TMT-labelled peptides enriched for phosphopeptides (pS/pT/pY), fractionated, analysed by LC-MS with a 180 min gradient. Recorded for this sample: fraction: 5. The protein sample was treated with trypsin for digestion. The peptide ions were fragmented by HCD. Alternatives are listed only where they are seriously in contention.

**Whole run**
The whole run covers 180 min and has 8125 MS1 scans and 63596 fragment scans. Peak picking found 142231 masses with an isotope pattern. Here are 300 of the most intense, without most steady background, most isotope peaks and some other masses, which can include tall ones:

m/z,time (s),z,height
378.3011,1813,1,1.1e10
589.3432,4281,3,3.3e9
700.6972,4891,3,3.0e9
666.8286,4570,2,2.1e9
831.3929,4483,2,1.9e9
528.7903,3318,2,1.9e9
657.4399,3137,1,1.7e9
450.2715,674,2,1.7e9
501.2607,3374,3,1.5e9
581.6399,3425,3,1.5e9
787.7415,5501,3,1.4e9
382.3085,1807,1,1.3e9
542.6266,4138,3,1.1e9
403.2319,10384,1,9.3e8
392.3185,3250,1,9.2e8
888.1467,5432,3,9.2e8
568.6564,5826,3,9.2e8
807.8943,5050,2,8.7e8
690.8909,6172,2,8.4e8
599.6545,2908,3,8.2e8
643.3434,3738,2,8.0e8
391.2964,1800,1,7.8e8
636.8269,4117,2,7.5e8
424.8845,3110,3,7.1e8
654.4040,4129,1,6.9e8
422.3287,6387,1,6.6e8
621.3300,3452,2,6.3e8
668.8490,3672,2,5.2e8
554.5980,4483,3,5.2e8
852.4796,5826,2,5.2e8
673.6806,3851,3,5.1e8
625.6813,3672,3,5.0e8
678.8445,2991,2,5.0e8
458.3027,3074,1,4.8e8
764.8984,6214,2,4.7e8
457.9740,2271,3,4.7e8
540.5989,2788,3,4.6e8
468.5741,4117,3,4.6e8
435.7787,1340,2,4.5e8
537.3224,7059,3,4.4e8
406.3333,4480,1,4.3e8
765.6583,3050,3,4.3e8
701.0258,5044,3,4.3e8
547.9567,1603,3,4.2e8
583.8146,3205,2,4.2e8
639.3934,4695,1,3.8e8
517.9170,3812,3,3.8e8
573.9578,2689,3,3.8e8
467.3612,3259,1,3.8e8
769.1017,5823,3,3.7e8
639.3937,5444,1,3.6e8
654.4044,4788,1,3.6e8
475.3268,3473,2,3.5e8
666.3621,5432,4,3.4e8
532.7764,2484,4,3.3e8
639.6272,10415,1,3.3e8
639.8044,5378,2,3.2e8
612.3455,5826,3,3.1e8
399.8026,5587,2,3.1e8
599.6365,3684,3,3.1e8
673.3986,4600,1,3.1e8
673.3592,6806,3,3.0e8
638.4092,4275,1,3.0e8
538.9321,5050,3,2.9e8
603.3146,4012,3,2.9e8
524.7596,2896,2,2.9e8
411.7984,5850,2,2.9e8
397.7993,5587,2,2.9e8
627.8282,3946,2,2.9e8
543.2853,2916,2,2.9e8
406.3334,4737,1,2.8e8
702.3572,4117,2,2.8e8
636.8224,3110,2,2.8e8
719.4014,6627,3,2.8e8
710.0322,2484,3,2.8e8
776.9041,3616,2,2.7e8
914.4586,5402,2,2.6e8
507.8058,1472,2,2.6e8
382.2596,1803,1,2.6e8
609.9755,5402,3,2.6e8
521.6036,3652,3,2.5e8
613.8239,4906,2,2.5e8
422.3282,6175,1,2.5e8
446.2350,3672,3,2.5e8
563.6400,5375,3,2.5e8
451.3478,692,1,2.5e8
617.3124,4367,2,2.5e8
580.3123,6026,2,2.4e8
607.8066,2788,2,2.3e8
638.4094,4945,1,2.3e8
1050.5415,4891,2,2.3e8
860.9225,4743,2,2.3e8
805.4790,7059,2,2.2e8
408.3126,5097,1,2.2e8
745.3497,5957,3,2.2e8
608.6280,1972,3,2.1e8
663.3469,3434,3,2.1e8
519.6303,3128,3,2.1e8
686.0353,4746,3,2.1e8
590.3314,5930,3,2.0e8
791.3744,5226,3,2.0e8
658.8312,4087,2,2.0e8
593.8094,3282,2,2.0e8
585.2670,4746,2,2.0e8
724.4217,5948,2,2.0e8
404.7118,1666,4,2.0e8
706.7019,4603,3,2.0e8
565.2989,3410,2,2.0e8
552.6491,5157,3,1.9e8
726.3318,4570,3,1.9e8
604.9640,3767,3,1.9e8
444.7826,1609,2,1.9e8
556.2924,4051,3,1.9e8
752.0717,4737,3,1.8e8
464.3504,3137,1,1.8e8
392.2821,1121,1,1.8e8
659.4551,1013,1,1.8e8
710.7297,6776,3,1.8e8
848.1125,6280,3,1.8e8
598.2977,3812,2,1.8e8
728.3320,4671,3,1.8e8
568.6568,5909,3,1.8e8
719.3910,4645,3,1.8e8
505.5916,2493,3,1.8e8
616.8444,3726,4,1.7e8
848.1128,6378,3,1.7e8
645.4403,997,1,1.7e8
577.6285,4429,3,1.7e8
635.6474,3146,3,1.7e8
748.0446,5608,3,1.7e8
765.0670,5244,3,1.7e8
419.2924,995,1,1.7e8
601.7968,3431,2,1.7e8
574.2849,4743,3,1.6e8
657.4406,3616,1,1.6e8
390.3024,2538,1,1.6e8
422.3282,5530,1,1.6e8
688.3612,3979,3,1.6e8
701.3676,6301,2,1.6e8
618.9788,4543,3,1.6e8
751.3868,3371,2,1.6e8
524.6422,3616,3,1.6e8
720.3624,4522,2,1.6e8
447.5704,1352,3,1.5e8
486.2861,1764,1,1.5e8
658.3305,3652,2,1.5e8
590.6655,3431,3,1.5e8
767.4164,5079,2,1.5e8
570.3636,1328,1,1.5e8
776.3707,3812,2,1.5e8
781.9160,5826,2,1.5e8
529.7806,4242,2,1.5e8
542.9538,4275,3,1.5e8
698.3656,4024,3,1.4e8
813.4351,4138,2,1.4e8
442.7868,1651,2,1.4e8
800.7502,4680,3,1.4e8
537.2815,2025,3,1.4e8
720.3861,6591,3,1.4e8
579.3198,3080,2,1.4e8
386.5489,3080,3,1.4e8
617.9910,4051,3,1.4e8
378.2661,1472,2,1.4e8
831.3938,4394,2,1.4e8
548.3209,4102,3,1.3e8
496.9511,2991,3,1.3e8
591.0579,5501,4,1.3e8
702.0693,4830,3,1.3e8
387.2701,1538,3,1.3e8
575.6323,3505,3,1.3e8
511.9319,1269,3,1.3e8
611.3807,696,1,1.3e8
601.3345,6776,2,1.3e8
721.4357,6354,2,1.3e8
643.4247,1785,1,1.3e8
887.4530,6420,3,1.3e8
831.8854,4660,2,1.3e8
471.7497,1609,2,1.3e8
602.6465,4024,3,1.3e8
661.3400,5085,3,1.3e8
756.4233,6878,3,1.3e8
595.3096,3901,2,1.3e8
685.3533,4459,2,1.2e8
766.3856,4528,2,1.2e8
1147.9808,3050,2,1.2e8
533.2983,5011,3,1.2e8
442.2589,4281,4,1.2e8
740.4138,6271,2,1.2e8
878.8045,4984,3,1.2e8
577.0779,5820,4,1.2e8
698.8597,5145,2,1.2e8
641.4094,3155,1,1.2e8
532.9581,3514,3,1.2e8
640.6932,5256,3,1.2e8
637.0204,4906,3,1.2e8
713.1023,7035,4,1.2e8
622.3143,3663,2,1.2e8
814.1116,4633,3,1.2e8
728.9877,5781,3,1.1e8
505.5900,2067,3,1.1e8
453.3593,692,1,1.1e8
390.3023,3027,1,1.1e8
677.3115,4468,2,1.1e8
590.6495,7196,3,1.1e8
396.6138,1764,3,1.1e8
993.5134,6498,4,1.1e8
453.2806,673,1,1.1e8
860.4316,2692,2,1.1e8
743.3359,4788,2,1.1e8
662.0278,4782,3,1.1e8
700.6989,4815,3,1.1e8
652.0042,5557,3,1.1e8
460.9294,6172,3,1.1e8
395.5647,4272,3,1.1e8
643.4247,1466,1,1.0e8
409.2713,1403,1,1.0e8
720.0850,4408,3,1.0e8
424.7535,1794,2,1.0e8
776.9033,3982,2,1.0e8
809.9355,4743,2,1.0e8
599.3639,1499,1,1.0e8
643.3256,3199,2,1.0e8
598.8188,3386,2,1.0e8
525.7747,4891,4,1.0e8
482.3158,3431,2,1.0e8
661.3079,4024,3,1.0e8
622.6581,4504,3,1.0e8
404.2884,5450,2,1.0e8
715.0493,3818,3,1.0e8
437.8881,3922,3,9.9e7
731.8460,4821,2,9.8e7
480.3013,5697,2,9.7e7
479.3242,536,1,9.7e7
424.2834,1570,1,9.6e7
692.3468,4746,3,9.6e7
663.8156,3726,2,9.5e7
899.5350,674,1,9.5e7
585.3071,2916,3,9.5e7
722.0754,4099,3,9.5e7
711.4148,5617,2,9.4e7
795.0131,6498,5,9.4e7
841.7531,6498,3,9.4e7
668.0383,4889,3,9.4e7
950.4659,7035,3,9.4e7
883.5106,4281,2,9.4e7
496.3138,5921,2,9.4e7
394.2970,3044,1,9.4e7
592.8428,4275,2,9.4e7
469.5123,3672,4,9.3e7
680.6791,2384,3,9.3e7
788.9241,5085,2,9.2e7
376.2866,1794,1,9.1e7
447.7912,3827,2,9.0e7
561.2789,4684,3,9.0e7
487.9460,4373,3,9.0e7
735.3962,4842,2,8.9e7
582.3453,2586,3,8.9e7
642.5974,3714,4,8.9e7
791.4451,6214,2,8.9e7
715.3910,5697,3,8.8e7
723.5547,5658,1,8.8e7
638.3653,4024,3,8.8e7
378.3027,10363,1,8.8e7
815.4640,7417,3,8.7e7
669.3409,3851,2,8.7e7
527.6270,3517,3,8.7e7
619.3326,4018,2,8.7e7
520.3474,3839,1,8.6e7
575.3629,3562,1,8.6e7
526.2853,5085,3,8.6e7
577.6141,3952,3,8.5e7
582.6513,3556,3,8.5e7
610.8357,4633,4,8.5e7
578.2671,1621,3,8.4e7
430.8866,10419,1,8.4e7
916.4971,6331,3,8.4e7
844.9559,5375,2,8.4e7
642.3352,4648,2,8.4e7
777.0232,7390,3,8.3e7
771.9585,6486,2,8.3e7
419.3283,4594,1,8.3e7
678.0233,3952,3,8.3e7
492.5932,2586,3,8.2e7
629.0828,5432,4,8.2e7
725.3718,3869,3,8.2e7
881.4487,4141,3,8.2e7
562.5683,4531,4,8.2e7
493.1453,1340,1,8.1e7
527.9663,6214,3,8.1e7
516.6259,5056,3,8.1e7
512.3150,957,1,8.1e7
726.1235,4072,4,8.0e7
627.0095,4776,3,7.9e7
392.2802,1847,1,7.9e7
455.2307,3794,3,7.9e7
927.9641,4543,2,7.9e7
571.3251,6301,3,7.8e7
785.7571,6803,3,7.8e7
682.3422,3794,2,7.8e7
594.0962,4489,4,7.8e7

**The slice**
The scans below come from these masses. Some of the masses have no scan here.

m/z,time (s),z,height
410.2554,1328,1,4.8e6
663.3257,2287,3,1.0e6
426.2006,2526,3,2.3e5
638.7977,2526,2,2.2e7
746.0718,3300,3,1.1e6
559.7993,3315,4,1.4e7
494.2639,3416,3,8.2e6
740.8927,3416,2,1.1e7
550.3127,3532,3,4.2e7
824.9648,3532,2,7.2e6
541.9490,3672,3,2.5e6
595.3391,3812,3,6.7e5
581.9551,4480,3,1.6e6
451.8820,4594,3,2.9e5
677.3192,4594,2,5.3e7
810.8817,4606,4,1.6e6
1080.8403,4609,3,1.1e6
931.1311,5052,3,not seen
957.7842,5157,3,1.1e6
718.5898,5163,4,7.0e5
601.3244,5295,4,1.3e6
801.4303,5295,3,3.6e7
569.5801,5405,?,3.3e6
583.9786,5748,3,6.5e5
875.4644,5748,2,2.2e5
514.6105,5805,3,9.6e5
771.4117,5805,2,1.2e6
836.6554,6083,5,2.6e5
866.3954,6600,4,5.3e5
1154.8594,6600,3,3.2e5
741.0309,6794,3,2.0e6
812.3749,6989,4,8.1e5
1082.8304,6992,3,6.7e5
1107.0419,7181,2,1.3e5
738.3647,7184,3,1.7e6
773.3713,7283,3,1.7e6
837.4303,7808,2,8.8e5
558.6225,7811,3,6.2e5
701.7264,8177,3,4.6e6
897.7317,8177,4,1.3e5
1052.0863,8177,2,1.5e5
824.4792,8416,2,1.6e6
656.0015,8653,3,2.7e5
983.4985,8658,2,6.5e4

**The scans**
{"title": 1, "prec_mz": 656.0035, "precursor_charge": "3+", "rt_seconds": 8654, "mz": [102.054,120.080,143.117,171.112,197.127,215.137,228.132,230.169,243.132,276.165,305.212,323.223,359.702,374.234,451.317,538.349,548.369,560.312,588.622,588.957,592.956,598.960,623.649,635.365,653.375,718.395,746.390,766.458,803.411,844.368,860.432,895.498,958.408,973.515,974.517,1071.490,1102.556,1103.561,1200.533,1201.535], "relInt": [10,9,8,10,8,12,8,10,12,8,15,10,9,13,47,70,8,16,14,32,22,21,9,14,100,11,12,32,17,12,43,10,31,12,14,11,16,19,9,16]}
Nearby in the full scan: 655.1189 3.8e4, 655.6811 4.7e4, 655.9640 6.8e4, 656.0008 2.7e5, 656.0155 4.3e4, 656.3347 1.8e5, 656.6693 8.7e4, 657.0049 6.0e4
First choice: [TMTpro]-S[Phospho]WWGGLEIDSK[TMTpro] 0.99
Peak annotations:
mz,ion
102.054,imm. E
143.117,internal GL-CO
171.112,internal GL
215.137,internal LE-CO
228.132,internal GGL
243.132,internal LE
305.212,whole tag
451.317,y1
538.349,y2
560.312,b2-H3PO4
635.365,y3-H2O
653.375,y3
746.390,b3-H3PO4
766.458,y4
803.411,b4-H3PO4
844.368,b3
860.432,b5-H3PO4
895.498,y5
958.408,b5
973.515,b6-H3PO4
974.517,b6-H3PO4 iso1
1071.490,b6
1102.556,b7-H3PO4
1103.561,b7-H3PO4 iso1
1200.533,b7

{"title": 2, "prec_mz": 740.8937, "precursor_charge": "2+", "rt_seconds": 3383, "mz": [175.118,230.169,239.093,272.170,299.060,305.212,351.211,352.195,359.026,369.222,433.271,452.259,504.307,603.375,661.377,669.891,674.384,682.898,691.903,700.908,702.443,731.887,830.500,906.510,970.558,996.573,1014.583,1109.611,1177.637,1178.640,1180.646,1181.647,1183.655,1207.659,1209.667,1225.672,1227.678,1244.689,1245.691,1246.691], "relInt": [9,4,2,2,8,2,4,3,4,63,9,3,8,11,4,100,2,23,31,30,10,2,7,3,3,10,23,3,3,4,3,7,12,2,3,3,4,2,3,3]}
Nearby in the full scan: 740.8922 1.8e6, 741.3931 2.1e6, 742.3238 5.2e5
First choice: [TMTpro]-QAVVQTT[Phospho]PPR 0.95
Peak annotations:
mz,ion
175.118,y1
272.170,y2
305.212,whole tag
351.211,y3-H2O
352.195,y3-NH3
369.222,y3
433.271,b1
452.259,y4-H3PO4
504.307,b2
603.375,b3
691.903,prec-H3PO4^2
702.443,b4
731.887,prec-H2O^2
830.500,b5
1014.583,b7-H3PO4

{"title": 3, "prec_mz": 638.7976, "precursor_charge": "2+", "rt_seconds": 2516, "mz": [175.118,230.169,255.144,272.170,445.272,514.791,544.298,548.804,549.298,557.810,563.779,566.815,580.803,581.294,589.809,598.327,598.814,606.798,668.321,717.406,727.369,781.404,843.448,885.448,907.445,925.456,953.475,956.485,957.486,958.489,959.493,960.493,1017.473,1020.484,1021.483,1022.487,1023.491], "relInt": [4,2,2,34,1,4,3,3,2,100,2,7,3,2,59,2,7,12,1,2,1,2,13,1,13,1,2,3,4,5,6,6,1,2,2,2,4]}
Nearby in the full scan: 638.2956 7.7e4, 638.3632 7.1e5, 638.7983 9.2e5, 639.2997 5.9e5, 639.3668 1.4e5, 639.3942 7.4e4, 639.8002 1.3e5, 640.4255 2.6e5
First choice: [TMTpro]-M[Oxidation]ESLGS[Phospho]PR 0.98
Peak annotations:
mz,ion
175.118,y1
255.144,y2-NH3
272.170,y2
581.294,b2
589.809,prec-H3PO4^2
598.327,y6-H3PO4
606.798,prec-CH4SO^2
668.321,b3
717.406,b4-CH4SO
727.369,y7-H3PO4
781.404,b4
907.445,b6-H3PO4

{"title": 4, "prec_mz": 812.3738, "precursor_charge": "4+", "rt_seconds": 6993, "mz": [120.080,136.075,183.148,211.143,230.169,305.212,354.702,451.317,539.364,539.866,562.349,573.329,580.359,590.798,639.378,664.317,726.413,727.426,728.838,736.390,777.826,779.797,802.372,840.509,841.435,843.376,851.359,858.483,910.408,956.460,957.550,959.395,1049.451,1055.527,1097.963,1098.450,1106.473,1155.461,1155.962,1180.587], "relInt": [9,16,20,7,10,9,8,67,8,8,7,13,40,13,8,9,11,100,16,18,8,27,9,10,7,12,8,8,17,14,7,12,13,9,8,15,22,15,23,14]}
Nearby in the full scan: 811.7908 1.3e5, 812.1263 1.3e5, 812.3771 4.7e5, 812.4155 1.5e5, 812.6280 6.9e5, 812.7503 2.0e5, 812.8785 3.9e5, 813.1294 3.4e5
First choice: [TMTpro]-AQS[Phospho]YPDNHQEFTDYDNPIFEK[TMTpro] 0.90
Peak annotations:
mz,ion
120.080,imm. F
136.075,imm. Y
183.148,internal PI-CO
211.143,internal PI
305.212,whole tag
451.317,y1
562.349,y2-H2O
573.329,b3-H3PO4
580.359,y2
664.317,b9-H3PO4^2
727.426,y3
728.838,b10-H3PO4^2
736.390,b4-H3PO4
777.826,b10^2
802.372,b11-H3PO4^2
840.509,y4
851.359,b11^2
910.408,b13-H3PO4^2
959.395,b13^2
1049.451,b15-H3PO4^2
1098.450,b15^2
1106.473,b16-H3PO4^2
1155.461,b16^2
1155.962,b16^2 iso1

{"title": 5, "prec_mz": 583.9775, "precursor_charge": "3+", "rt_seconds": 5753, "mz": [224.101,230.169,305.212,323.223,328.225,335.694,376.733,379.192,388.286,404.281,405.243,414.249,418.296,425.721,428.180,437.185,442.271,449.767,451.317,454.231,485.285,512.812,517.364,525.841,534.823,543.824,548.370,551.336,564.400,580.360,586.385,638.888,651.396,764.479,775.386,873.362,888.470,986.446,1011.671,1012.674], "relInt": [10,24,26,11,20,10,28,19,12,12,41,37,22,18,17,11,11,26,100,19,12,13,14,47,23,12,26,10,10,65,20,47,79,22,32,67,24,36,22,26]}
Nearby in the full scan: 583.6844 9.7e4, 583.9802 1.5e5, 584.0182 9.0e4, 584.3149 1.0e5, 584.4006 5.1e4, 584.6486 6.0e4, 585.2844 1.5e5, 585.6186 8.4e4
First choice: [TMTpro]-SGGT[Phospho]EGLLAEK[TMTpro] 0.85; alternatively [TMTpro]-S[Phospho]GGTEGLLAEK[TMTpro] 0.10
The peaks do not settle the modification site.
Peak annotations for the leading candidate:
mz,ion
305.212,whole tag
451.317,y1
580.360,y2
651.396,y3
764.479,y4
775.386,b6-H3PO4
873.362,b6
888.470,b7-H3PO4
986.446,b7

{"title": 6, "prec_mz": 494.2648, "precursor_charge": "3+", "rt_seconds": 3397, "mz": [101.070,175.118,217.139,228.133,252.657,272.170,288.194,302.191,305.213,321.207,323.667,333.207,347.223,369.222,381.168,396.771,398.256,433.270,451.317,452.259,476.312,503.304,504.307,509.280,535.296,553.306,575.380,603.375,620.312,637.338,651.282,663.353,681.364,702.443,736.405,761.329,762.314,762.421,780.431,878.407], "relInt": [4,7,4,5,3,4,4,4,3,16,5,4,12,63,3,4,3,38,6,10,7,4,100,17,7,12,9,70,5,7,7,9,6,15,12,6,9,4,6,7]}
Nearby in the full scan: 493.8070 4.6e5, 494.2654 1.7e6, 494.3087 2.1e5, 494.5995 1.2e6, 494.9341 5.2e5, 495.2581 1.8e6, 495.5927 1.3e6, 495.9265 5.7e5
The same neutral mass as scan 2, in a different charge state and at about the same time. The peaks in common include scan 2's b1, b2, b3, b4, y1, y2 and y3.
First choice: [TMTpro]-QAVVQTT[Phospho]PPR 0.98
Peak annotations:
mz,ion
101.070,imm. Q
175.118,y1
228.133,internal VQ
272.170,y2
305.213,whole tag
369.222,y3
381.168,y6-H2O^2
433.270,b1
452.259,y4-H3PO4
476.312,a2
504.307,b2
553.306,y5-H3PO4
575.380,a3
603.375,b3
651.282,y5
681.364,y6-H3PO4
702.443,b4
761.329,y6-H2O
762.314,y6-NH3
780.431,y7-H3PO4
878.407,y7

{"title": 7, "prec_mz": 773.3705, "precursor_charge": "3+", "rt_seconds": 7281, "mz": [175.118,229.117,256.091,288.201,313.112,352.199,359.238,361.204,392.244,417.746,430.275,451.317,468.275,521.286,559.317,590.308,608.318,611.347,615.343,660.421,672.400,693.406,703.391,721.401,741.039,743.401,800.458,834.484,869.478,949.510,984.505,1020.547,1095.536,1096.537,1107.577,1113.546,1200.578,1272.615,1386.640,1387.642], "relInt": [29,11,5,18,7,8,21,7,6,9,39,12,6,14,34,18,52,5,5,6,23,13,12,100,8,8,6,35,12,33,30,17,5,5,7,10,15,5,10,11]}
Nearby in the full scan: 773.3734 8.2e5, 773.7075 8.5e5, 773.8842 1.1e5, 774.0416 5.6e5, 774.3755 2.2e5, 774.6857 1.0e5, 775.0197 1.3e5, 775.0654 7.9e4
First choice: [TMTpro]-SESLIDASEDS[Phospho]QLEAAIR 0.99
Peak annotations:
mz,ion
175.118,y1
229.117,internal ID
288.201,y2
359.238,y3
392.244,b1
430.275,y4
521.286,b2
559.317,y5
590.308,b3-H2O
608.318,b3
672.400,y6
693.406,a4
703.391,b4-H2O
721.401,b4
800.458,y7
834.484,b5
869.478,y8-H3PO4
949.510,b6
984.505,y9-H3PO4
1020.547,b7
1107.577,b8
1113.546,y10-H3PO4
1200.578,y11-H3PO4
1386.640,y13-H3PO4
1387.642,y13-H3PO4 iso1

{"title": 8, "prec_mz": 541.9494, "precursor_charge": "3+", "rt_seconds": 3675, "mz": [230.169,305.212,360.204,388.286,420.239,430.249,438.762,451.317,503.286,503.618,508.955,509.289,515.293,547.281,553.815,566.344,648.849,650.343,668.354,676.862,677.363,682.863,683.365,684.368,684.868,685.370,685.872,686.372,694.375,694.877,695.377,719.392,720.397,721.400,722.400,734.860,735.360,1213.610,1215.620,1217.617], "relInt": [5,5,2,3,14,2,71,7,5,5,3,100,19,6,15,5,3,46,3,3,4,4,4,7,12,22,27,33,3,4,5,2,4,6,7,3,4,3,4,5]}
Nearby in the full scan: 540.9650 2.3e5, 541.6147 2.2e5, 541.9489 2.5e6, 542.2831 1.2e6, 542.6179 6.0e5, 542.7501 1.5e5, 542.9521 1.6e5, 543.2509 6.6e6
First choice: [TMTpro]-DFT[Phospho]PGRDK[TMTpro] 0.95
Peak annotations:
mz,ion
305.212,whole tag
420.239,b1
430.249,y5-NH3^2
438.762,y5^2
451.317,y1
509.289,prec-H3PO4^3
553.815,y7-H3PO4^2
566.344,y2
650.343,b3-H3PO4

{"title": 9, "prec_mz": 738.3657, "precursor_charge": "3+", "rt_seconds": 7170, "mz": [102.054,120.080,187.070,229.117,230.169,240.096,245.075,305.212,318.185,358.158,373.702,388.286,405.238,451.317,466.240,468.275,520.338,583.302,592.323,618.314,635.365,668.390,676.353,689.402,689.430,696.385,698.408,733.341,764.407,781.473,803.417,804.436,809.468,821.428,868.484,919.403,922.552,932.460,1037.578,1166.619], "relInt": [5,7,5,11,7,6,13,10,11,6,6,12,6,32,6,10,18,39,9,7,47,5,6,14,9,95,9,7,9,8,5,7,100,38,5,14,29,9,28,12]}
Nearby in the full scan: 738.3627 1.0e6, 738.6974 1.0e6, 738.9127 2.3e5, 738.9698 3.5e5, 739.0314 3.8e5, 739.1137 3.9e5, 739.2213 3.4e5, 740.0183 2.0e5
First choice: [TMTpro]-YDLILDEQGEDS[Phospho]K[TMTpro] 0.99
Peak annotations:
mz,ion
102.054,imm. E
187.070,internal GE
229.117,internal DL
245.075,internal DE
305.212,whole tag
318.185,y3-H3PO4^2
358.158,internal LDE
451.317,y1
468.275,b1
520.338,y2-H3PO4
583.302,b2
618.314,y2
635.365,y3-H3PO4
668.390,a3
696.385,b3
733.341,y3
764.407,y4-H3PO4
781.473,a4
809.468,b4
821.428,y5-H3PO4
919.403,y5
922.552,b5
1037.578,b6
1166.619,b7

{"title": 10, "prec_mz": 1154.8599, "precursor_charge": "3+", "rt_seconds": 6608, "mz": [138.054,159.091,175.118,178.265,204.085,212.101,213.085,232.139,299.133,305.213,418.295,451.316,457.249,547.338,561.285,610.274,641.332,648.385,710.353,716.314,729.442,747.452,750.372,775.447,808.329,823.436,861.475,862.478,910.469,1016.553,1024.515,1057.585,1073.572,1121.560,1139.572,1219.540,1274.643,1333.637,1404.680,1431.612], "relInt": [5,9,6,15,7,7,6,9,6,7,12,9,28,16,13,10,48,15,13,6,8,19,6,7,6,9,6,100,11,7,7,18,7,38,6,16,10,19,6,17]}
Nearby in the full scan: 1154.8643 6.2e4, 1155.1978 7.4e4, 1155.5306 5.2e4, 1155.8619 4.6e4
First choice: [TMTpro]-LETVDPGGGGSWGADQEAPDPNSLS[Phospho]PSPQGR 0.98
Peak annotations:
mz,ion
159.091,imm. W
175.118,y1
212.101,internal PN
213.085,internal DP
232.139,y2
299.133,internal PNS
305.213,whole tag
418.295,b1
457.249,y4
547.338,b2
561.285,y11-H3PO4^2
610.274,y11^2
641.332,y6
648.385,b3
710.353,y7-H3PO4
716.314,y13^2
729.442,b4-H2O
747.452,b4
808.329,y7
823.436,y8-H3PO4
862.478,b5
910.469,y9-H3PO4
1016.553,b7
1024.515,y10-H3PO4
1073.572,b8
1121.560,y11-H3PO4
1219.540,y11
1274.643,b11
1333.637,y13-H3PO4
1404.680,y14-H3PO4
1431.612,y13

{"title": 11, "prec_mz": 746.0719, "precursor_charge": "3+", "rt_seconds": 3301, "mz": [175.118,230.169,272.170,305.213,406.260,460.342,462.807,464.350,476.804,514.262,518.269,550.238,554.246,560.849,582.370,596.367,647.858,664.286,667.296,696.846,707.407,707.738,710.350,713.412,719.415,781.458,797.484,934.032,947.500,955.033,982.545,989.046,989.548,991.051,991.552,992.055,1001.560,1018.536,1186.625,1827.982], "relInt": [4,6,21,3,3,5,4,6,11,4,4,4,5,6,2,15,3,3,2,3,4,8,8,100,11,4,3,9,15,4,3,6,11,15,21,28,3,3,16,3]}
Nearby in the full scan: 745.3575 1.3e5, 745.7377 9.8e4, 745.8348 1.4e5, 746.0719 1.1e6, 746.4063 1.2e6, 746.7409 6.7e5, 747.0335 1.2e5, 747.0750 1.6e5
First choice: [TMTpro]-TNK[TMTpro]PAAPSVSHVS[Phospho]PR 0.90
Peak annotations:
mz,ion
175.118,y1
272.170,y2
305.213,whole tag
406.260,b1
476.804,b3^2
560.849,b5^2
596.367,b6^2
713.412,prec-H3PO4^3
781.458,b10^2
934.032,b13-H3PO4^2
947.500,y9-H3PO4
1018.536,y10-H3PO4
1186.625,y12-H3PO4

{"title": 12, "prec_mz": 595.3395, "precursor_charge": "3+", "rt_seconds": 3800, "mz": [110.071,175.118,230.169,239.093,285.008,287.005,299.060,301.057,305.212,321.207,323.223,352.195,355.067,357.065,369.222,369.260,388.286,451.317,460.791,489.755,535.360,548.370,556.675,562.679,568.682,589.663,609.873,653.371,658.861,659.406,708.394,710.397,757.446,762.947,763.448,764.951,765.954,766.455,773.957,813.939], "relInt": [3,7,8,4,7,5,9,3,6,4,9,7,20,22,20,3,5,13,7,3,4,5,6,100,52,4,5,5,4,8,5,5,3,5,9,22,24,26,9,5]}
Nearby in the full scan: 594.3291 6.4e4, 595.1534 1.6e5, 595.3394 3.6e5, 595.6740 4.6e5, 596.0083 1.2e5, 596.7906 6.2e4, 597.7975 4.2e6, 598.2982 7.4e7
First choice: [TMTpro]-K[TMTpro]NS[Phospho]LNAVPPR 0.98
Peak annotations:
mz,ion
175.118,y1
305.212,whole tag
352.195,y3-NH3
369.222,y3
369.260,b1^2
460.791,b3-H3PO4^2
562.679,prec-H3PO4^3
589.663,prec-NH3^3
609.873,b6-H3PO4^2
653.371,y6
658.861,b6^2
659.406,b7-H3PO4^2
708.394,b7^2
766.455,y7

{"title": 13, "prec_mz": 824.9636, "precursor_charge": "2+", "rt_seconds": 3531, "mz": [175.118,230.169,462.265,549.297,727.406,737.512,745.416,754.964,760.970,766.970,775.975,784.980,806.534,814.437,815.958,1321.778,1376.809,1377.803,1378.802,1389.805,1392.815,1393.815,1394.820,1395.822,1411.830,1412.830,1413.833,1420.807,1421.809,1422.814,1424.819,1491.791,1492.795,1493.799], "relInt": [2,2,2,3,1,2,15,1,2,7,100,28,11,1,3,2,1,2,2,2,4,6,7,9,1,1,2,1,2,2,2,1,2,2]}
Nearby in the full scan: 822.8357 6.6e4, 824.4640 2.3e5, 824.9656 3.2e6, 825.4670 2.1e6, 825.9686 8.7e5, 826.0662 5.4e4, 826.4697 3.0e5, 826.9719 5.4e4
First choice: [TMTpro]-K[TMTpro]S[Phospho]PVSSSLR 0.99
Peak annotations:
mz,ion
175.118,y1
462.265,y4
549.297,y5
727.406,y7-H2O
737.512,b1
745.416,y7
775.975,prec-H3PO4^2
806.534,b2-H3PO4
814.437,y8-H3PO4
815.958,prec-H2O^2

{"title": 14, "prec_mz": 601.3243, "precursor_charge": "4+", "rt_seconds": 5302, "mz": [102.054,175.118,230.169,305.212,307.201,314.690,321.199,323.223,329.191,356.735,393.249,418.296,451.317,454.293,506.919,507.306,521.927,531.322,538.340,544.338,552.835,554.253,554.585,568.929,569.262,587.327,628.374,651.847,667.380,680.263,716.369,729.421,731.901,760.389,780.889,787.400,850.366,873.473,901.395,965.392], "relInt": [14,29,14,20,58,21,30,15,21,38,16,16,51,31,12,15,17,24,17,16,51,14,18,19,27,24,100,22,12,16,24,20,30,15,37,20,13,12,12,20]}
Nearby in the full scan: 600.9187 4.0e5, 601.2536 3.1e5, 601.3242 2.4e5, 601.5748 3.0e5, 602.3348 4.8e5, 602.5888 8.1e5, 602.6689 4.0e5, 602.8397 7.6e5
First choice: [TMTpro]-TK[TMTpro]S[Phospho]PAEEELTPSAVVR 0.85; alternatively [TMTpro]-T[Phospho]K[TMTpro]SPAEEELTPSAVVR 0.10
The peaks do not settle the modification site.
Peak annotations for the leading candidate:
mz,ion
102.054,imm. E
175.118,y1
305.212,whole tag
314.690,y6^2
454.293,b3-H3PO4^2
531.322,y5
538.340,b5-H3PO4^2
587.327,b5^2
628.374,y6
651.847,b6^2
667.380,b7-H3PO4^2
716.369,b7^2
729.421,y7
731.901,b8-H3PO4^2
780.889,b8^2

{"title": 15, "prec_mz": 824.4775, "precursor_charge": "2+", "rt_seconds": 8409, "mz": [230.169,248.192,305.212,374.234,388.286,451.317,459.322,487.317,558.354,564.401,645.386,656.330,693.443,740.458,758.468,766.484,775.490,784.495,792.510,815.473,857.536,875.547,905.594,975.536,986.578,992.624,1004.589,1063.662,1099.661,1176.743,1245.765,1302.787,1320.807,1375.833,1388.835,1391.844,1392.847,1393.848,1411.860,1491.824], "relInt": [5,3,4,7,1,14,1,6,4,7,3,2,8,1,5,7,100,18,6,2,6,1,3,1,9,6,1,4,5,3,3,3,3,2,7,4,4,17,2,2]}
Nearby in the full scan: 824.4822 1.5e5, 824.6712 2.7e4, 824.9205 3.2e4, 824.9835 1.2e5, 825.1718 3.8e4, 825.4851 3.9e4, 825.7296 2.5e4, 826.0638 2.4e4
First choice: [TMTpro]-S[Phospho]LASLVEIK[TMTpro] 0.99
Peak annotations:
mz,ion
305.212,whole tag
451.317,y1
487.317,b2-H3PO4
558.354,b3-H3PO4
564.401,y2
645.386,b4-H3PO4
656.330,b3
693.443,y3
758.468,b5-H3PO4
775.490,prec-H3PO4^2
792.510,y4
815.473,prec-H2O^2
857.536,b6-H3PO4
905.594,y5
986.578,b7-H3PO4
992.624,y6
1063.662,y7
1099.661,b8-H3PO4
1176.743,y8

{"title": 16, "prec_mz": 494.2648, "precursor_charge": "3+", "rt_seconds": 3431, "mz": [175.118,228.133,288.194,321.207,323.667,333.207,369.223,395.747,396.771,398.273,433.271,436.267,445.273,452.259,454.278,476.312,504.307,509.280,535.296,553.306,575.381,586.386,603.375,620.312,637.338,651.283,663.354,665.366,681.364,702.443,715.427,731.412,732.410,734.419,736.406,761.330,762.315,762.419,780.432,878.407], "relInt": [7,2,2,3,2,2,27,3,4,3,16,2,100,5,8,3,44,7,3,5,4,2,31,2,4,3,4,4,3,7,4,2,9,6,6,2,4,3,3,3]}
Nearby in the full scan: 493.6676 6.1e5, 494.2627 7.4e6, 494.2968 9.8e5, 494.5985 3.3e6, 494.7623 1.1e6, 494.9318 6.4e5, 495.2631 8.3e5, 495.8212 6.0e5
Same precursor as scan 6. Shared peaks include that scan's b1, b2, b3, b4, y1, y3, y5 and y7.
First choice: [TMTpro]-QAVVQTT[Phospho]PPR 0.95
Peak annotations:
mz,ion
175.118,y1
228.133,internal VQ
369.223,y3
433.271,b1
452.259,y4-H3PO4
476.312,a2
504.307,b2
553.306,y5-H3PO4
575.381,a3
603.375,b3
651.283,y5
681.364,y6-H3PO4
702.443,b4
761.330,y6-H2O
762.315,y6-NH3
780.432,y7-H3PO4
878.407,y7

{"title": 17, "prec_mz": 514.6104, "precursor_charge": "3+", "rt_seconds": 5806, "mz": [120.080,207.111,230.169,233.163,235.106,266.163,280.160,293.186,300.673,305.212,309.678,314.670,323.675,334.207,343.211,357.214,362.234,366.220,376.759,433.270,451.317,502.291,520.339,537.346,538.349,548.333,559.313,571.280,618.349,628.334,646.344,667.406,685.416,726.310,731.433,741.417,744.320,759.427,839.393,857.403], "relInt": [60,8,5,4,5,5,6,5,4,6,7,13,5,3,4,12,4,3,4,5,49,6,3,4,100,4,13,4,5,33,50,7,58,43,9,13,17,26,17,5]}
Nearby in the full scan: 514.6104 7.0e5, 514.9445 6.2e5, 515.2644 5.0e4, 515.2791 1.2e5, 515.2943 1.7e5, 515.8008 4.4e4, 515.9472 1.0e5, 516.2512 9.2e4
First choice: [TMTpro]-GAS[Phospho]GSIFSK[TMTpro] 0.99
Peak annotations:
mz,ion
120.080,imm. F
207.111,internal FS-CO
235.106,internal FS
305.212,whole tag
334.207,y3-H2O^2
343.211,y3^2
362.234,b1
433.270,b2
451.317,y1
502.291,b3-H3PO4
520.339,y2-H2O
538.349,y2
559.313,b4-H3PO4
646.344,b5-H3PO4
667.406,y3-H2O
685.416,y3
726.310,b5-H2O
744.320,b5
759.427,b6-H3PO4
839.393,b6-H2O
857.403,b6

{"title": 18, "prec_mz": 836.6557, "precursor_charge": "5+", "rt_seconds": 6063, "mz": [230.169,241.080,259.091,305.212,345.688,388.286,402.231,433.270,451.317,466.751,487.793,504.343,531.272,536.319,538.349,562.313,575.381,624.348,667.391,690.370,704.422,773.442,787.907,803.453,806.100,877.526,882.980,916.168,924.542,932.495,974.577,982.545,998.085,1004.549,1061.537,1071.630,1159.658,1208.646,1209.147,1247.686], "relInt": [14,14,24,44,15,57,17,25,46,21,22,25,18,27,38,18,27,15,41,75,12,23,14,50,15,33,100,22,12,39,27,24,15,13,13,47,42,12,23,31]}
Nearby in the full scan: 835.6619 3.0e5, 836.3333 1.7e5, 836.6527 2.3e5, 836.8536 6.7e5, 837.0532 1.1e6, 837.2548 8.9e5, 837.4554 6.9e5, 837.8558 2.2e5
First choice: [TMTpro]-QQQLEEEAAK[TMTpro]PPEPEK[TMTpro]PVS[Phospho]PPPIESK[TMTpro] 0.85
Peak annotations:
mz,ion
305.212,whole tag
433.270,b1
451.317,y1
487.793,y6^2
536.319,y7^2
538.349,y2
575.381,internal AAK[TMTpro]
667.391,y3
704.422,internal EAAK[TMTpro]
806.100,y16^3
877.526,y5
974.577,y6
982.545,internal PPEPEK[TMTpro]
998.085,y13-H3PO4^2
1071.630,y7
1159.658,y16-H3PO4^2
1208.646,y16^2
1209.147,y16^2 iso1

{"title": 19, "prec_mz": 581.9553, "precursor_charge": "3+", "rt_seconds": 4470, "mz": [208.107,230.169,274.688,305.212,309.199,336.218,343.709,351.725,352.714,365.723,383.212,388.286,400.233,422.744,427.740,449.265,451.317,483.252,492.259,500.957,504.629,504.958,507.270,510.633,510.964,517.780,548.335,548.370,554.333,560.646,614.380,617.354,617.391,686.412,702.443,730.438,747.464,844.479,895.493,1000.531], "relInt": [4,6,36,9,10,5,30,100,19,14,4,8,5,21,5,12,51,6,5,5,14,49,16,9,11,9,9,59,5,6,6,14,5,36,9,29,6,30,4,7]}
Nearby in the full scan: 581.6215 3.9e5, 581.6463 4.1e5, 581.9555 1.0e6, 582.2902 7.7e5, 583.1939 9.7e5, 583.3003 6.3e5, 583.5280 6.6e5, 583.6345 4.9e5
First choice: [TMTpro]-GSVS[Phospho]LNSS[Phospho]PK[TMTpro] 0.95
Peak annotations:
mz,ion
274.688,y2^2
305.212,whole tag
309.199,y3-H3PO4^2
352.714,y4-H3PO4^2
449.265,b2
451.317,y1
548.335,b3
548.370,y2
617.354,b4-H3PO4
617.391,y3-H3PO4
730.438,b5-H3PO4
844.479,b6-H3PO4

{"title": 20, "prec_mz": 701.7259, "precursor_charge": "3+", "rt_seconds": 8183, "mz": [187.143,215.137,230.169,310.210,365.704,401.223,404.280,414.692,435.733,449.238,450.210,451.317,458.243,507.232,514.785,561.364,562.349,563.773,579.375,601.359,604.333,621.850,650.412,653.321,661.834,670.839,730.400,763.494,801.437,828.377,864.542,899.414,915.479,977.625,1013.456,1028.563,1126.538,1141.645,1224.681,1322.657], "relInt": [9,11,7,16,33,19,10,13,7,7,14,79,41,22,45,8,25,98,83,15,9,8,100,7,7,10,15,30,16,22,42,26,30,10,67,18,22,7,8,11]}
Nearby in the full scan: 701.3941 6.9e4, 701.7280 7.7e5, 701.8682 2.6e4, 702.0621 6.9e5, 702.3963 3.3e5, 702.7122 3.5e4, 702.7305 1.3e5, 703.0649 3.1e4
First choice: [TMTpro]-VS[Phospho]QEANLLTLAQK[TMTpro] 0.98
Peak annotations:
mz,ion
187.143,internal LT-CO
215.137,internal LT
404.280,b1
451.317,y1
561.364,y2-H2O
562.349,y2-NH3
579.375,y2
601.359,b3-H3PO4
650.412,y3
730.400,b4-H3PO4
763.494,y4
801.437,b5-H3PO4
828.377,b4
864.542,y5
899.414,b5
915.479,b6-H3PO4
977.625,y6
1013.456,b6
1028.563,b7-H3PO4
1126.538,b7
1141.645,b8-H3PO4
1322.657,b9-H2O

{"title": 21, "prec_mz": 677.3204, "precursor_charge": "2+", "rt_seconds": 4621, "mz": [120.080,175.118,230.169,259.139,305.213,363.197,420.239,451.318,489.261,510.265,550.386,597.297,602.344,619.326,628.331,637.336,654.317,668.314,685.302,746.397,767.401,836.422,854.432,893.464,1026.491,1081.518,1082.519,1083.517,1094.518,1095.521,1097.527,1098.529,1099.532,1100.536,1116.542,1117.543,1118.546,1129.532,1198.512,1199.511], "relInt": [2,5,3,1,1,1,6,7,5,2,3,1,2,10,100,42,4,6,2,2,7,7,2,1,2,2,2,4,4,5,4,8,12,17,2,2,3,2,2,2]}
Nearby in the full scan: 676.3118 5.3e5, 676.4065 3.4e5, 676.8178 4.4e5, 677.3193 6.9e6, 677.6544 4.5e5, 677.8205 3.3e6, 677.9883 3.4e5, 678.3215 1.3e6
First choice: [TMTpro]-DS[Phospho]LGSFSTR 0.99
Peak annotations:
mz,ion
120.080,imm. F
175.118,y1
259.139,y2-NH3
305.213,whole tag
363.197,y3
420.239,b1
489.261,b2-H3PO4
510.265,y4
597.297,y5
602.344,b3-H3PO4
628.331,prec-H3PO4^2
654.317,y6
668.314,prec-H2O^2
746.397,b5-H3PO4
767.401,y7
836.422,y8-H3PO4
893.464,b6-H3PO4

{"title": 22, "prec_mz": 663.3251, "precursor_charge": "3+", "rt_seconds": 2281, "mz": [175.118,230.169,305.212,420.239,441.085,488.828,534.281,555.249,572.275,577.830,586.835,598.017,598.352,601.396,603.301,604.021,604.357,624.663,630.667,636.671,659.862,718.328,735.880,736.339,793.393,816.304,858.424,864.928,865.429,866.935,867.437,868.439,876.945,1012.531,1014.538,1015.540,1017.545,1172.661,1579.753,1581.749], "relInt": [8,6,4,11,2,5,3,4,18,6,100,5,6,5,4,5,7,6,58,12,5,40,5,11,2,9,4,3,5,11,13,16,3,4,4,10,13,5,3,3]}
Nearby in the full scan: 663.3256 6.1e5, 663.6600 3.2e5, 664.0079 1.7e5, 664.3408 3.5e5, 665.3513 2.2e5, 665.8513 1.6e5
First choice: [TMTpro]-DNS[Phospho]DPAK[TMTpro]PGNER 0.99
Peak annotations:
mz,ion
175.118,y1
305.212,whole tag
420.239,b1
534.281,b2
555.249,y5-NH3
572.275,y5
577.830,y8-H2O^2
586.835,y8^2
601.396,internal PAK[TMTpro]
603.301,b3-H3PO4
630.667,prec-H3PO4^3
659.862,b7-H3PO4^2
718.328,b4-H3PO4
735.880,y11-H3PO4^2
816.304,b4
1172.661,y8

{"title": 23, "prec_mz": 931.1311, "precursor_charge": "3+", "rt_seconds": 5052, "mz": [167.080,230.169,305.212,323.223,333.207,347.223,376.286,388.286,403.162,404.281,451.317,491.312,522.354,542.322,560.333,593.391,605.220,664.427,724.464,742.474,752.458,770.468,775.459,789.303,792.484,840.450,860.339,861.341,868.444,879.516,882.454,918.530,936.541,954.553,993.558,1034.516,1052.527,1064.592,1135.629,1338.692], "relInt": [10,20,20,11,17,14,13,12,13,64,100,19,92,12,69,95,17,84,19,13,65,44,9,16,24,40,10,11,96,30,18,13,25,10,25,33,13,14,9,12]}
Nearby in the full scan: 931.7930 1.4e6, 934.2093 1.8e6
First choice: [TMTpro]-VSS[Phospho]PLPSPSAM[Oxidation]SDAANSQAAAK[TMTpro] 0.98
Peak annotations:
mz,ion
305.212,whole tag
376.286,a1
403.162,internal PSAM[Oxidation]
404.281,b1
451.317,y1
491.312,b2
522.354,y2
560.333,b3-H3PO4
593.391,y3
605.220,internal PSAM[Oxidation]SD
664.427,y4
770.468,b5-H3PO4
775.459,y5-NH3
792.484,y5
840.450,a5
868.444,b5
879.516,y6
954.553,b7-H3PO4
993.558,y7
1034.516,b7-H2O
1052.527,b7
1064.592,y8
1135.629,y9

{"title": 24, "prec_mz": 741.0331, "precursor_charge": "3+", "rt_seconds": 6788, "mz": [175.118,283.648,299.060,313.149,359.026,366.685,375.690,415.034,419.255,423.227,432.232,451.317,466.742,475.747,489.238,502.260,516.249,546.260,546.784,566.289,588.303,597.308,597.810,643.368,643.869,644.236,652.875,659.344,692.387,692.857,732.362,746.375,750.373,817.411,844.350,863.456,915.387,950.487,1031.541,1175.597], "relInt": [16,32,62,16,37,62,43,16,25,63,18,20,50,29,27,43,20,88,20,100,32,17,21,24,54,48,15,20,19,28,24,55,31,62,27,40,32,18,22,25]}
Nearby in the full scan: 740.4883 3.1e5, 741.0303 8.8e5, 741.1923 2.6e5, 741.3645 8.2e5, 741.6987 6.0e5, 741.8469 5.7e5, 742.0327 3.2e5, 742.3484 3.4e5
First choice: [TMTpro]-NM[Oxidation]PSLSAATLASLGGTSS[Phospho]R 0.55; alternatively [TMTpro]-NM[Oxidation]PSLSAATLASLGGTS[Phospho]SR 0.30; alternatively [TMTpro]-NM[Oxidation]PSLSAATLASLGGT[Phospho]SSR 0.15
The peaks do not settle the modification site.
Peak annotations for the leading candidate:
mz,ion
175.118,y1
419.255,b1
489.238,y5-H3PO4
546.260,y6-H3PO4
566.289,b2
644.236,y6
659.344,y7-H3PO4
732.362,b4-H2O
746.375,y8-H3PO4
750.373,b4
817.411,y9-H3PO4
844.350,y8
863.456,b5
915.387,y9
950.487,b6
1031.541,y11-H3PO4
1175.597,b9-H2O

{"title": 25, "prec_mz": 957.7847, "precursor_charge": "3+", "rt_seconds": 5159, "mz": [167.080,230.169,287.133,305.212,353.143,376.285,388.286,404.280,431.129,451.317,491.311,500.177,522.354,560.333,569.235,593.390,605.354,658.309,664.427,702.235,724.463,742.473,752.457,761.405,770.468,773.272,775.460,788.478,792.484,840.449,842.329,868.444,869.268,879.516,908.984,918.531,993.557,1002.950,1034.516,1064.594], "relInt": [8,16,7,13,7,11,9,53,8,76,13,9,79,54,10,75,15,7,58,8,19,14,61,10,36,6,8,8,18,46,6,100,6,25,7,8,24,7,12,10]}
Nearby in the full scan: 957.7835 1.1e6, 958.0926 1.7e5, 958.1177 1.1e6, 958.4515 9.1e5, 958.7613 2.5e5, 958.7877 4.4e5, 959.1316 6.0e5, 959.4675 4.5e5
Against scan 23, the neutral mass is about 79.96 Da heavier. The peaks in common include scan 23's y1, y2, y3, y4, y5, y6, y7 and y8.
First choice: [TMTpro]-VSS[Phospho]PLPS[Phospho]PSAM[Oxidation]SDAANSQAAAK[TMTpro] 0.85; alternatively [TMTpro]-VSS[Phospho]PLPSPS[Phospho]AM[Oxidation]SDAANSQAAAK[TMTpro] 0.05; alternatively [TMTpro]-VSS[Phospho]PLPSPSAM[Oxidation]S[Phospho]DAANSQAAAK[TMTpro] 0.05
The peaks do not settle the modification site.
Peak annotations for the leading candidate:
mz,ion
287.133,internal SQA
305.212,whole tag
376.285,a1
404.280,b1
451.317,y1
491.311,b2
522.354,y2
560.333,b3-H3PO4
593.390,y3
658.309,b3
664.427,y4
770.468,b5-H3PO4
775.460,y5-NH3
792.484,y5
840.449,a5
868.444,b5
879.516,y6
993.557,y7
1034.516,b7-H3PO4
1064.594,y8

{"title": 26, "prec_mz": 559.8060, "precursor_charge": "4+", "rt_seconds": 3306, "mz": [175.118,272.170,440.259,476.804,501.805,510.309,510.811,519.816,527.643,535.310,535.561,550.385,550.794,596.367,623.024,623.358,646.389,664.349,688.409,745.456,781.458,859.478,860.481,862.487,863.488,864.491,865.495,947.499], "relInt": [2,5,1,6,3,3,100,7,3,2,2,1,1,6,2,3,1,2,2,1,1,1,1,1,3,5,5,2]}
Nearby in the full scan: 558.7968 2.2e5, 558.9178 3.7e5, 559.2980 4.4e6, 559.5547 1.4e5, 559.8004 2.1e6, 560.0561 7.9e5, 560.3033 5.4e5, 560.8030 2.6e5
The same neutral mass as scan 11, at another charge and at about the same time. Recurring here: that scan's b3^2, b6^2, b10^2, y1 and y2.
First choice: [TMTpro]-TNK[TMTpro]PAAPSVSHVS[Phospho]PR 0.95
Peak annotations:
mz,ion
175.118,y1
272.170,y2
440.259,y4-H3PO4
476.804,b3^2
535.310,prec-H3PO4^4
535.561,prec-H3PO4^4 iso1
596.367,b6^2
664.349,y6-H3PO4
688.409,b8^2
781.458,b10^2
947.499,y9-H3PO4

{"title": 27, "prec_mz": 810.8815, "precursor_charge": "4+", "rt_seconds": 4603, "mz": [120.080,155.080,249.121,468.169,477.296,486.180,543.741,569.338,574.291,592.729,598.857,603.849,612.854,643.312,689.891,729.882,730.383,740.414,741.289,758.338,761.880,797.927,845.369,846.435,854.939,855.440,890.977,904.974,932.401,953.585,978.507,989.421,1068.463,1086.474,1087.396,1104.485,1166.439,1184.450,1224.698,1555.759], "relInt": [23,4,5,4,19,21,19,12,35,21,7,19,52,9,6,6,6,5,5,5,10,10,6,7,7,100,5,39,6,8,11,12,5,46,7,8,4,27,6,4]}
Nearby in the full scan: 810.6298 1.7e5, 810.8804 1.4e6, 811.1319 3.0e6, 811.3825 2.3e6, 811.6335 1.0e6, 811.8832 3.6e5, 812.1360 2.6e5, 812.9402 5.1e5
First choice: [TMTpro]-SK[TMTpro]EPSSPGTDDVFTPGSSDS[Phospho]PSSQR 0.99
Peak annotations:
mz,ion
120.080,imm. F
155.080,internal PG
249.121,internal FT
477.296,b3^2
486.180,internal PGTDD
543.741,y11-H3PO4^2
569.338,b5^2
574.291,y5
592.729,y11^2
603.849,b6-H2O^2
612.854,b6^2
643.312,y6-H3PO4
689.891,b8^2
740.414,b9^2
741.289,y6
758.338,y7-H3PO4
797.927,b10^2
845.369,y8-H3PO4
846.435,b11-H2O^2
855.440,b11^2
904.974,b12^2
932.401,y9-H3PO4
953.585,b3
978.507,b13^2
989.421,y10-H3PO4
1086.474,y11-H3PO4
1087.396,y10
1166.439,y11-H2O
1184.450,y11
1224.698,b6

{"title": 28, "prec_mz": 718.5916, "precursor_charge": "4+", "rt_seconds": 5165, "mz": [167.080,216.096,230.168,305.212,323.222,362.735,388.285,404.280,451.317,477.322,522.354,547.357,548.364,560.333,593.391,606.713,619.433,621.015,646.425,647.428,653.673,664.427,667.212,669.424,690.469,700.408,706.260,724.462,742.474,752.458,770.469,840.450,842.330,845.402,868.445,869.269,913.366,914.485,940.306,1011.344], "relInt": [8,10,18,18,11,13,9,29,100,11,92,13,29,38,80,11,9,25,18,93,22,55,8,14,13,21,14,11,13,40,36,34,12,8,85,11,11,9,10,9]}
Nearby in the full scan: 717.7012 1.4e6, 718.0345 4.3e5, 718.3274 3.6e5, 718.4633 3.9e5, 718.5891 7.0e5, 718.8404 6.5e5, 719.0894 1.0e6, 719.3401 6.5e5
First choice: [TMTpro]-VSS[Phospho]PLPS[Phospho]PSAM[Oxidation]SDAANSQAAAK[TMTpro] 0.45; alternatively [TMTpro]-VSS[Phospho]PLPSPSAM[Oxidation]SDAANS[Phospho]QAAAK[TMTpro] 0.10; alternatively [TMTpro]-VSS[Phospho]PLPSPS[Phospho]AM[Oxidation]SDAANSQAAAK[TMTpro] 0.10; alternatively [TMTpro]-VSS[Phospho]PLPSPSAM[Oxidation]S[Phospho]DAANSQAAAK[TMTpro] 0.10
The peaks do not settle the modification site.
Peak annotations for the leading candidate:
mz,ion
216.096,internal SQ
305.212,whole tag
404.280,b1
451.317,y1
522.354,y2
560.333,b3-H3PO4
593.391,y3
664.427,y4
667.212,internal PS[Phospho]PSAM[Oxidation]
770.469,b5-H3PO4
840.450,a5
868.445,b5

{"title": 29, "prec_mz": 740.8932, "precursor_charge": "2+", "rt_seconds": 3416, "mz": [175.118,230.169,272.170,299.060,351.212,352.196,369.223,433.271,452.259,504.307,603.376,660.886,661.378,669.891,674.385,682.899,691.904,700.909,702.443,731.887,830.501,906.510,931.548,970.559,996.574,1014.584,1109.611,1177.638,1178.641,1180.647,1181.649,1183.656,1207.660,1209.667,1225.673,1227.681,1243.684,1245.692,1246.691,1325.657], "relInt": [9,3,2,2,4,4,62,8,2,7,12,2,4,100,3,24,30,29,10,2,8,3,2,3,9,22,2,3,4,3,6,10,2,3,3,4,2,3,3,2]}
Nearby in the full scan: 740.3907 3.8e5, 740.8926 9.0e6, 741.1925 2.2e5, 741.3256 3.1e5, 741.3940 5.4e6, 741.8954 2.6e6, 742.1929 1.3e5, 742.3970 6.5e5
The same neutral mass as scan 6, at another charge and at about the same time. The peaks in common include scan 6's b1, b2, b3, b4, y1, y2 and y3.
First choice: [TMTpro]-QAVVQTT[Phospho]PPR 0.99
Peak annotations:
mz,ion
175.118,y1
272.170,y2
351.212,y3-H2O
352.196,y3-NH3
369.223,y3
433.271,b1
452.259,y4-H3PO4
504.307,b2
603.376,b3
691.904,prec-H3PO4^2
702.443,b4
731.887,prec-H2O^2
830.501,b5
931.548,b6
1014.584,b7-H3PO4

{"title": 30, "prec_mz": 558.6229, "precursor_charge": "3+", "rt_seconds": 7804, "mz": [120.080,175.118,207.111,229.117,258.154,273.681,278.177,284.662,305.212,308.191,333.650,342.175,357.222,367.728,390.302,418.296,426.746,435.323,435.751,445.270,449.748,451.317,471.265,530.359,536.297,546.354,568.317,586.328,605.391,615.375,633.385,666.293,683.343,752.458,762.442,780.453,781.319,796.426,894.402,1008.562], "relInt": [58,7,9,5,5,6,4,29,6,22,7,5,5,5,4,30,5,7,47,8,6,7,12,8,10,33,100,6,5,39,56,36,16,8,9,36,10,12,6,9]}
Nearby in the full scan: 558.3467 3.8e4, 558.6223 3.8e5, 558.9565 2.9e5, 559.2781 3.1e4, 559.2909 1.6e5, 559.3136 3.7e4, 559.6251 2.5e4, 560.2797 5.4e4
First choice: [TMTpro]-LQSFLDPNVT[Phospho]R 0.99
Peak annotations:
mz,ion
120.080,imm. F
175.118,y1
229.117,internal LD
258.154,y2-H3PO4
284.662,y5-H3PO4^2
305.212,whole tag
333.650,y5^2
342.175,y6-H3PO4^2
357.222,y3-H3PO4
390.302,a1
418.296,b1
471.265,y4-H3PO4
546.354,b2
568.317,y5-H3PO4
605.391,a3
615.375,b3-H2O
633.385,b3
666.293,y5
683.343,y6-H3PO4
752.458,a4
762.442,b4-H2O
780.453,b4
781.319,y6
796.426,y7-H3PO4
894.402,y7
1008.562,b6

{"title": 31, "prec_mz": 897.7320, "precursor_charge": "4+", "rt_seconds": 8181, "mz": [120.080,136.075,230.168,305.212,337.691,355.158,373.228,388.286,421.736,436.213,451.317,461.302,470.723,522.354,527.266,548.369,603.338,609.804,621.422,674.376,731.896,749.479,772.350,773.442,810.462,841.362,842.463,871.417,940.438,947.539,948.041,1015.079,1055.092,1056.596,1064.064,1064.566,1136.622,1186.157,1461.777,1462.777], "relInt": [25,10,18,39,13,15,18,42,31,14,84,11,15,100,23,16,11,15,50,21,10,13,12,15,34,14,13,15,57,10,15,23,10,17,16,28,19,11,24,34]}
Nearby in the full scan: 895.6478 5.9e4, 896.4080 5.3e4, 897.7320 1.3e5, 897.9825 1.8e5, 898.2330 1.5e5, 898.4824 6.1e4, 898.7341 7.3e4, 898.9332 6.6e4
First choice: [TMTpro]-ATGS[Phospho]AVSIFVYDVK[TMTpro]PGAEEQTQVAK[TMTpro] 0.55; alternatively [TMTpro]-AT[Phospho]GSAVSIFVYDVK[TMTpro]PGAEEQTQVAK[TMTpro] 0.35
The peaks do not settle the modification site.
Peak annotations for the leading candidate:
mz,ion
120.080,imm. F
136.075,imm. Y
305.212,whole tag
355.158,internal PGAE
451.317,y1
522.354,y2
603.338,b4-H3PO4
621.422,y3
674.376,b5-H3PO4
749.479,y4
772.350,b5
773.442,b6-H3PO4
810.462,internal YDVK[TMTpro]
871.417,b6
940.438,b7-H2O
947.539,y12^2
948.041,y12^2 iso1
1015.079,b14-H3PO4^2
1064.064,b14^2
1064.566,b14^2 iso1
1461.777,y11
1462.777,y11 iso1

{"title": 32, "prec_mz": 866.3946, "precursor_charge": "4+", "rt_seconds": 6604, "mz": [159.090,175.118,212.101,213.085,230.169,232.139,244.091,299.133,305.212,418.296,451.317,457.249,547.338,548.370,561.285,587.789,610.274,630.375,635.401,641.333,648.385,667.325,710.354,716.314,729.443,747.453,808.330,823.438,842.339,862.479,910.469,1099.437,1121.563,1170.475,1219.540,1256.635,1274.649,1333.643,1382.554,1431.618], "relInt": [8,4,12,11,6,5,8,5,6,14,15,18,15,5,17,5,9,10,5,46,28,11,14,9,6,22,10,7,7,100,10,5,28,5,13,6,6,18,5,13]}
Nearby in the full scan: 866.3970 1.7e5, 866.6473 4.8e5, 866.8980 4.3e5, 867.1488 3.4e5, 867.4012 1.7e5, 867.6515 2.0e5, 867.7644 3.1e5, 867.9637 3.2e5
The same neutral mass as scan 10, at another charge and at about the same time. The peaks in common include scan 10's y2, y4, y6, y7, y11, y11^2, y13 and y13^2.
First choice: [TMTpro]-LETVDPGGGGSWGADQEAPDPNSLS[Phospho]PSPQGR 0.98
Peak annotations:
mz,ion
159.090,imm. W
175.118,y1
212.101,internal PN
213.085,internal DP
232.139,y2
244.091,internal DQ
299.133,internal PNS
305.212,whole tag
418.296,b1
457.249,y4
547.338,b2
561.285,y11-H3PO4^2
610.274,y11^2
630.375,b3-H2O
641.333,y6
648.385,b3
667.325,y13-H3PO4^2
710.354,y7-H3PO4
716.314,y13^2
729.443,b4-H2O
747.453,b4
808.330,y7
823.438,y8-H3PO4
862.479,b5
910.469,y9-H3PO4
1121.563,y11-H3PO4
1219.540,y11
1256.635,b11-H2O
1274.649,b11
1333.643,y13-H3PO4
1431.618,y13

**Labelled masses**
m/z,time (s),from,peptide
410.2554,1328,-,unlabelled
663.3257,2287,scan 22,[TMTpro]-DNS[Phospho]DPAK[TMTpro]PGNER
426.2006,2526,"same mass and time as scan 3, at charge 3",[TMTpro]-M[Oxidation]ESLGS[Phospho]PR
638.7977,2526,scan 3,[TMTpro]-M[Oxidation]ESLGS[Phospho]PR
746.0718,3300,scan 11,[TMTpro]-TNK[TMTpro]PAAPSVSHVS[Phospho]PR
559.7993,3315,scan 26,[TMTpro]-TNK[TMTpro]PAAPSVSHVS[Phospho]PR
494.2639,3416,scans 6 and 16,[TMTpro]-QAVVQTT[Phospho]PPR
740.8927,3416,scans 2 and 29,[TMTpro]-QAVVQTT[Phospho]PPR
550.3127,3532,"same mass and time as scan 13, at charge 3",[TMTpro]-K[TMTpro]S[Phospho]PVSSSLR
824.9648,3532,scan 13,[TMTpro]-K[TMTpro]S[Phospho]PVSSSLR
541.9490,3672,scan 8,[TMTpro]-DFT[Phospho]PGRDK[TMTpro]
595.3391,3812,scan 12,[TMTpro]-K[TMTpro]NS[Phospho]LNAVPPR
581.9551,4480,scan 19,[TMTpro]-GSVS[Phospho]LNSS[Phospho]PK[TMTpro]
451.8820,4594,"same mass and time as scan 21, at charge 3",[TMTpro]-DS[Phospho]LGSFSTR
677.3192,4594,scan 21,[TMTpro]-DS[Phospho]LGSFSTR
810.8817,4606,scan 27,[TMTpro]-SK[TMTpro]EPSSPGTDDVFTPGSSDS[Phospho]PSSQR
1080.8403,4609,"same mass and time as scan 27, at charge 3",[TMTpro]-SK[TMTpro]EPSSPGTDDVFTPGSSDS[Phospho]PSSQR
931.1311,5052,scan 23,[TMTpro]-VSS[Phospho]PLPSPSAM[Oxidation]SDAANSQAAAK[TMTpro]
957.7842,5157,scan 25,[TMTpro]-VSS[Phospho]PLPS[Phospho]PSAM[Oxidation]SDAANSQAAAK[TMTpro] (site uncertain)
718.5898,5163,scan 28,[TMTpro]-VSS[Phospho]PLPS[Phospho]PSAM[Oxidation]SDAANSQAAAK[TMTpro] (only a guess)
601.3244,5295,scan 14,[TMTpro]-TK[TMTpro]S[Phospho]PAEEELTPSAVVR (site uncertain)
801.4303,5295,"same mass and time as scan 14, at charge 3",[TMTpro]-TK[TMTpro]S[Phospho]PAEEELTPSAVVR (site uncertain)
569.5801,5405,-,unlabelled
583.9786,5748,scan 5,[TMTpro]-SGGT[Phospho]EGLLAEK[TMTpro] (site uncertain)
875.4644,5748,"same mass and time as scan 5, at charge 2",[TMTpro]-SGGT[Phospho]EGLLAEK[TMTpro] (site uncertain)
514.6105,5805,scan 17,[TMTpro]-GAS[Phospho]GSIFSK[TMTpro]
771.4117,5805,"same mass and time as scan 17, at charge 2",[TMTpro]-GAS[Phospho]GSIFSK[TMTpro]
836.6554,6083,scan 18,[TMTpro]-QQQLEEEAAK[TMTpro]PPEPEK[TMTpro]PVS[Phospho]PPPIESK[TMTpro]
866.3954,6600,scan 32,[TMTpro]-LETVDPGGGGSWGADQEAPDPNSLS[Phospho]PSPQGR
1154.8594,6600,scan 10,[TMTpro]-LETVDPGGGGSWGADQEAPDPNSLS[Phospho]PSPQGR
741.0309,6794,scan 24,[TMTpro]-NM[Oxidation]PSLSAATLASLGGTSS[Phospho]R (site uncertain)
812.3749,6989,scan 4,[TMTpro]-AQS[Phospho]YPDNHQEFTDYDNPIFEK[TMTpro]
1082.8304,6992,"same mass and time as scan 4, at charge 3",[TMTpro]-AQS[Phospho]YPDNHQEFTDYDNPIFEK[TMTpro]
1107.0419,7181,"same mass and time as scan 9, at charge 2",[TMTpro]-YDLILDEQGEDS[Phospho]K[TMTpro]
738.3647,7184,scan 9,[TMTpro]-YDLILDEQGEDS[Phospho]K[TMTpro]
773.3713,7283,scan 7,[TMTpro]-SESLIDASEDS[Phospho]QLEAAIR
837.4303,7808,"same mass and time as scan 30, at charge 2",[TMTpro]-LQSFLDPNVT[Phospho]R
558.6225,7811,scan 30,[TMTpro]-LQSFLDPNVT[Phospho]R
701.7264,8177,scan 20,[TMTpro]-VS[Phospho]QEANLLTLAQK[TMTpro]
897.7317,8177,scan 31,[TMTpro]-ATGS[Phospho]AVSIFVYDVK[TMTpro]PGAEEQTQVAK[TMTpro] (site uncertain)
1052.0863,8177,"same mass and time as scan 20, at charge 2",[TMTpro]-VS[Phospho]QEANLLTLAQK[TMTpro]
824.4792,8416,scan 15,[TMTpro]-S[Phospho]LASLVEIK[TMTpro]
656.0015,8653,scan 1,[TMTpro]-S[Phospho]WWGGLEIDSK[TMTpro]
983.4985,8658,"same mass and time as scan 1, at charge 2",[TMTpro]-S[Phospho]WWGGLEIDSK[TMTpro]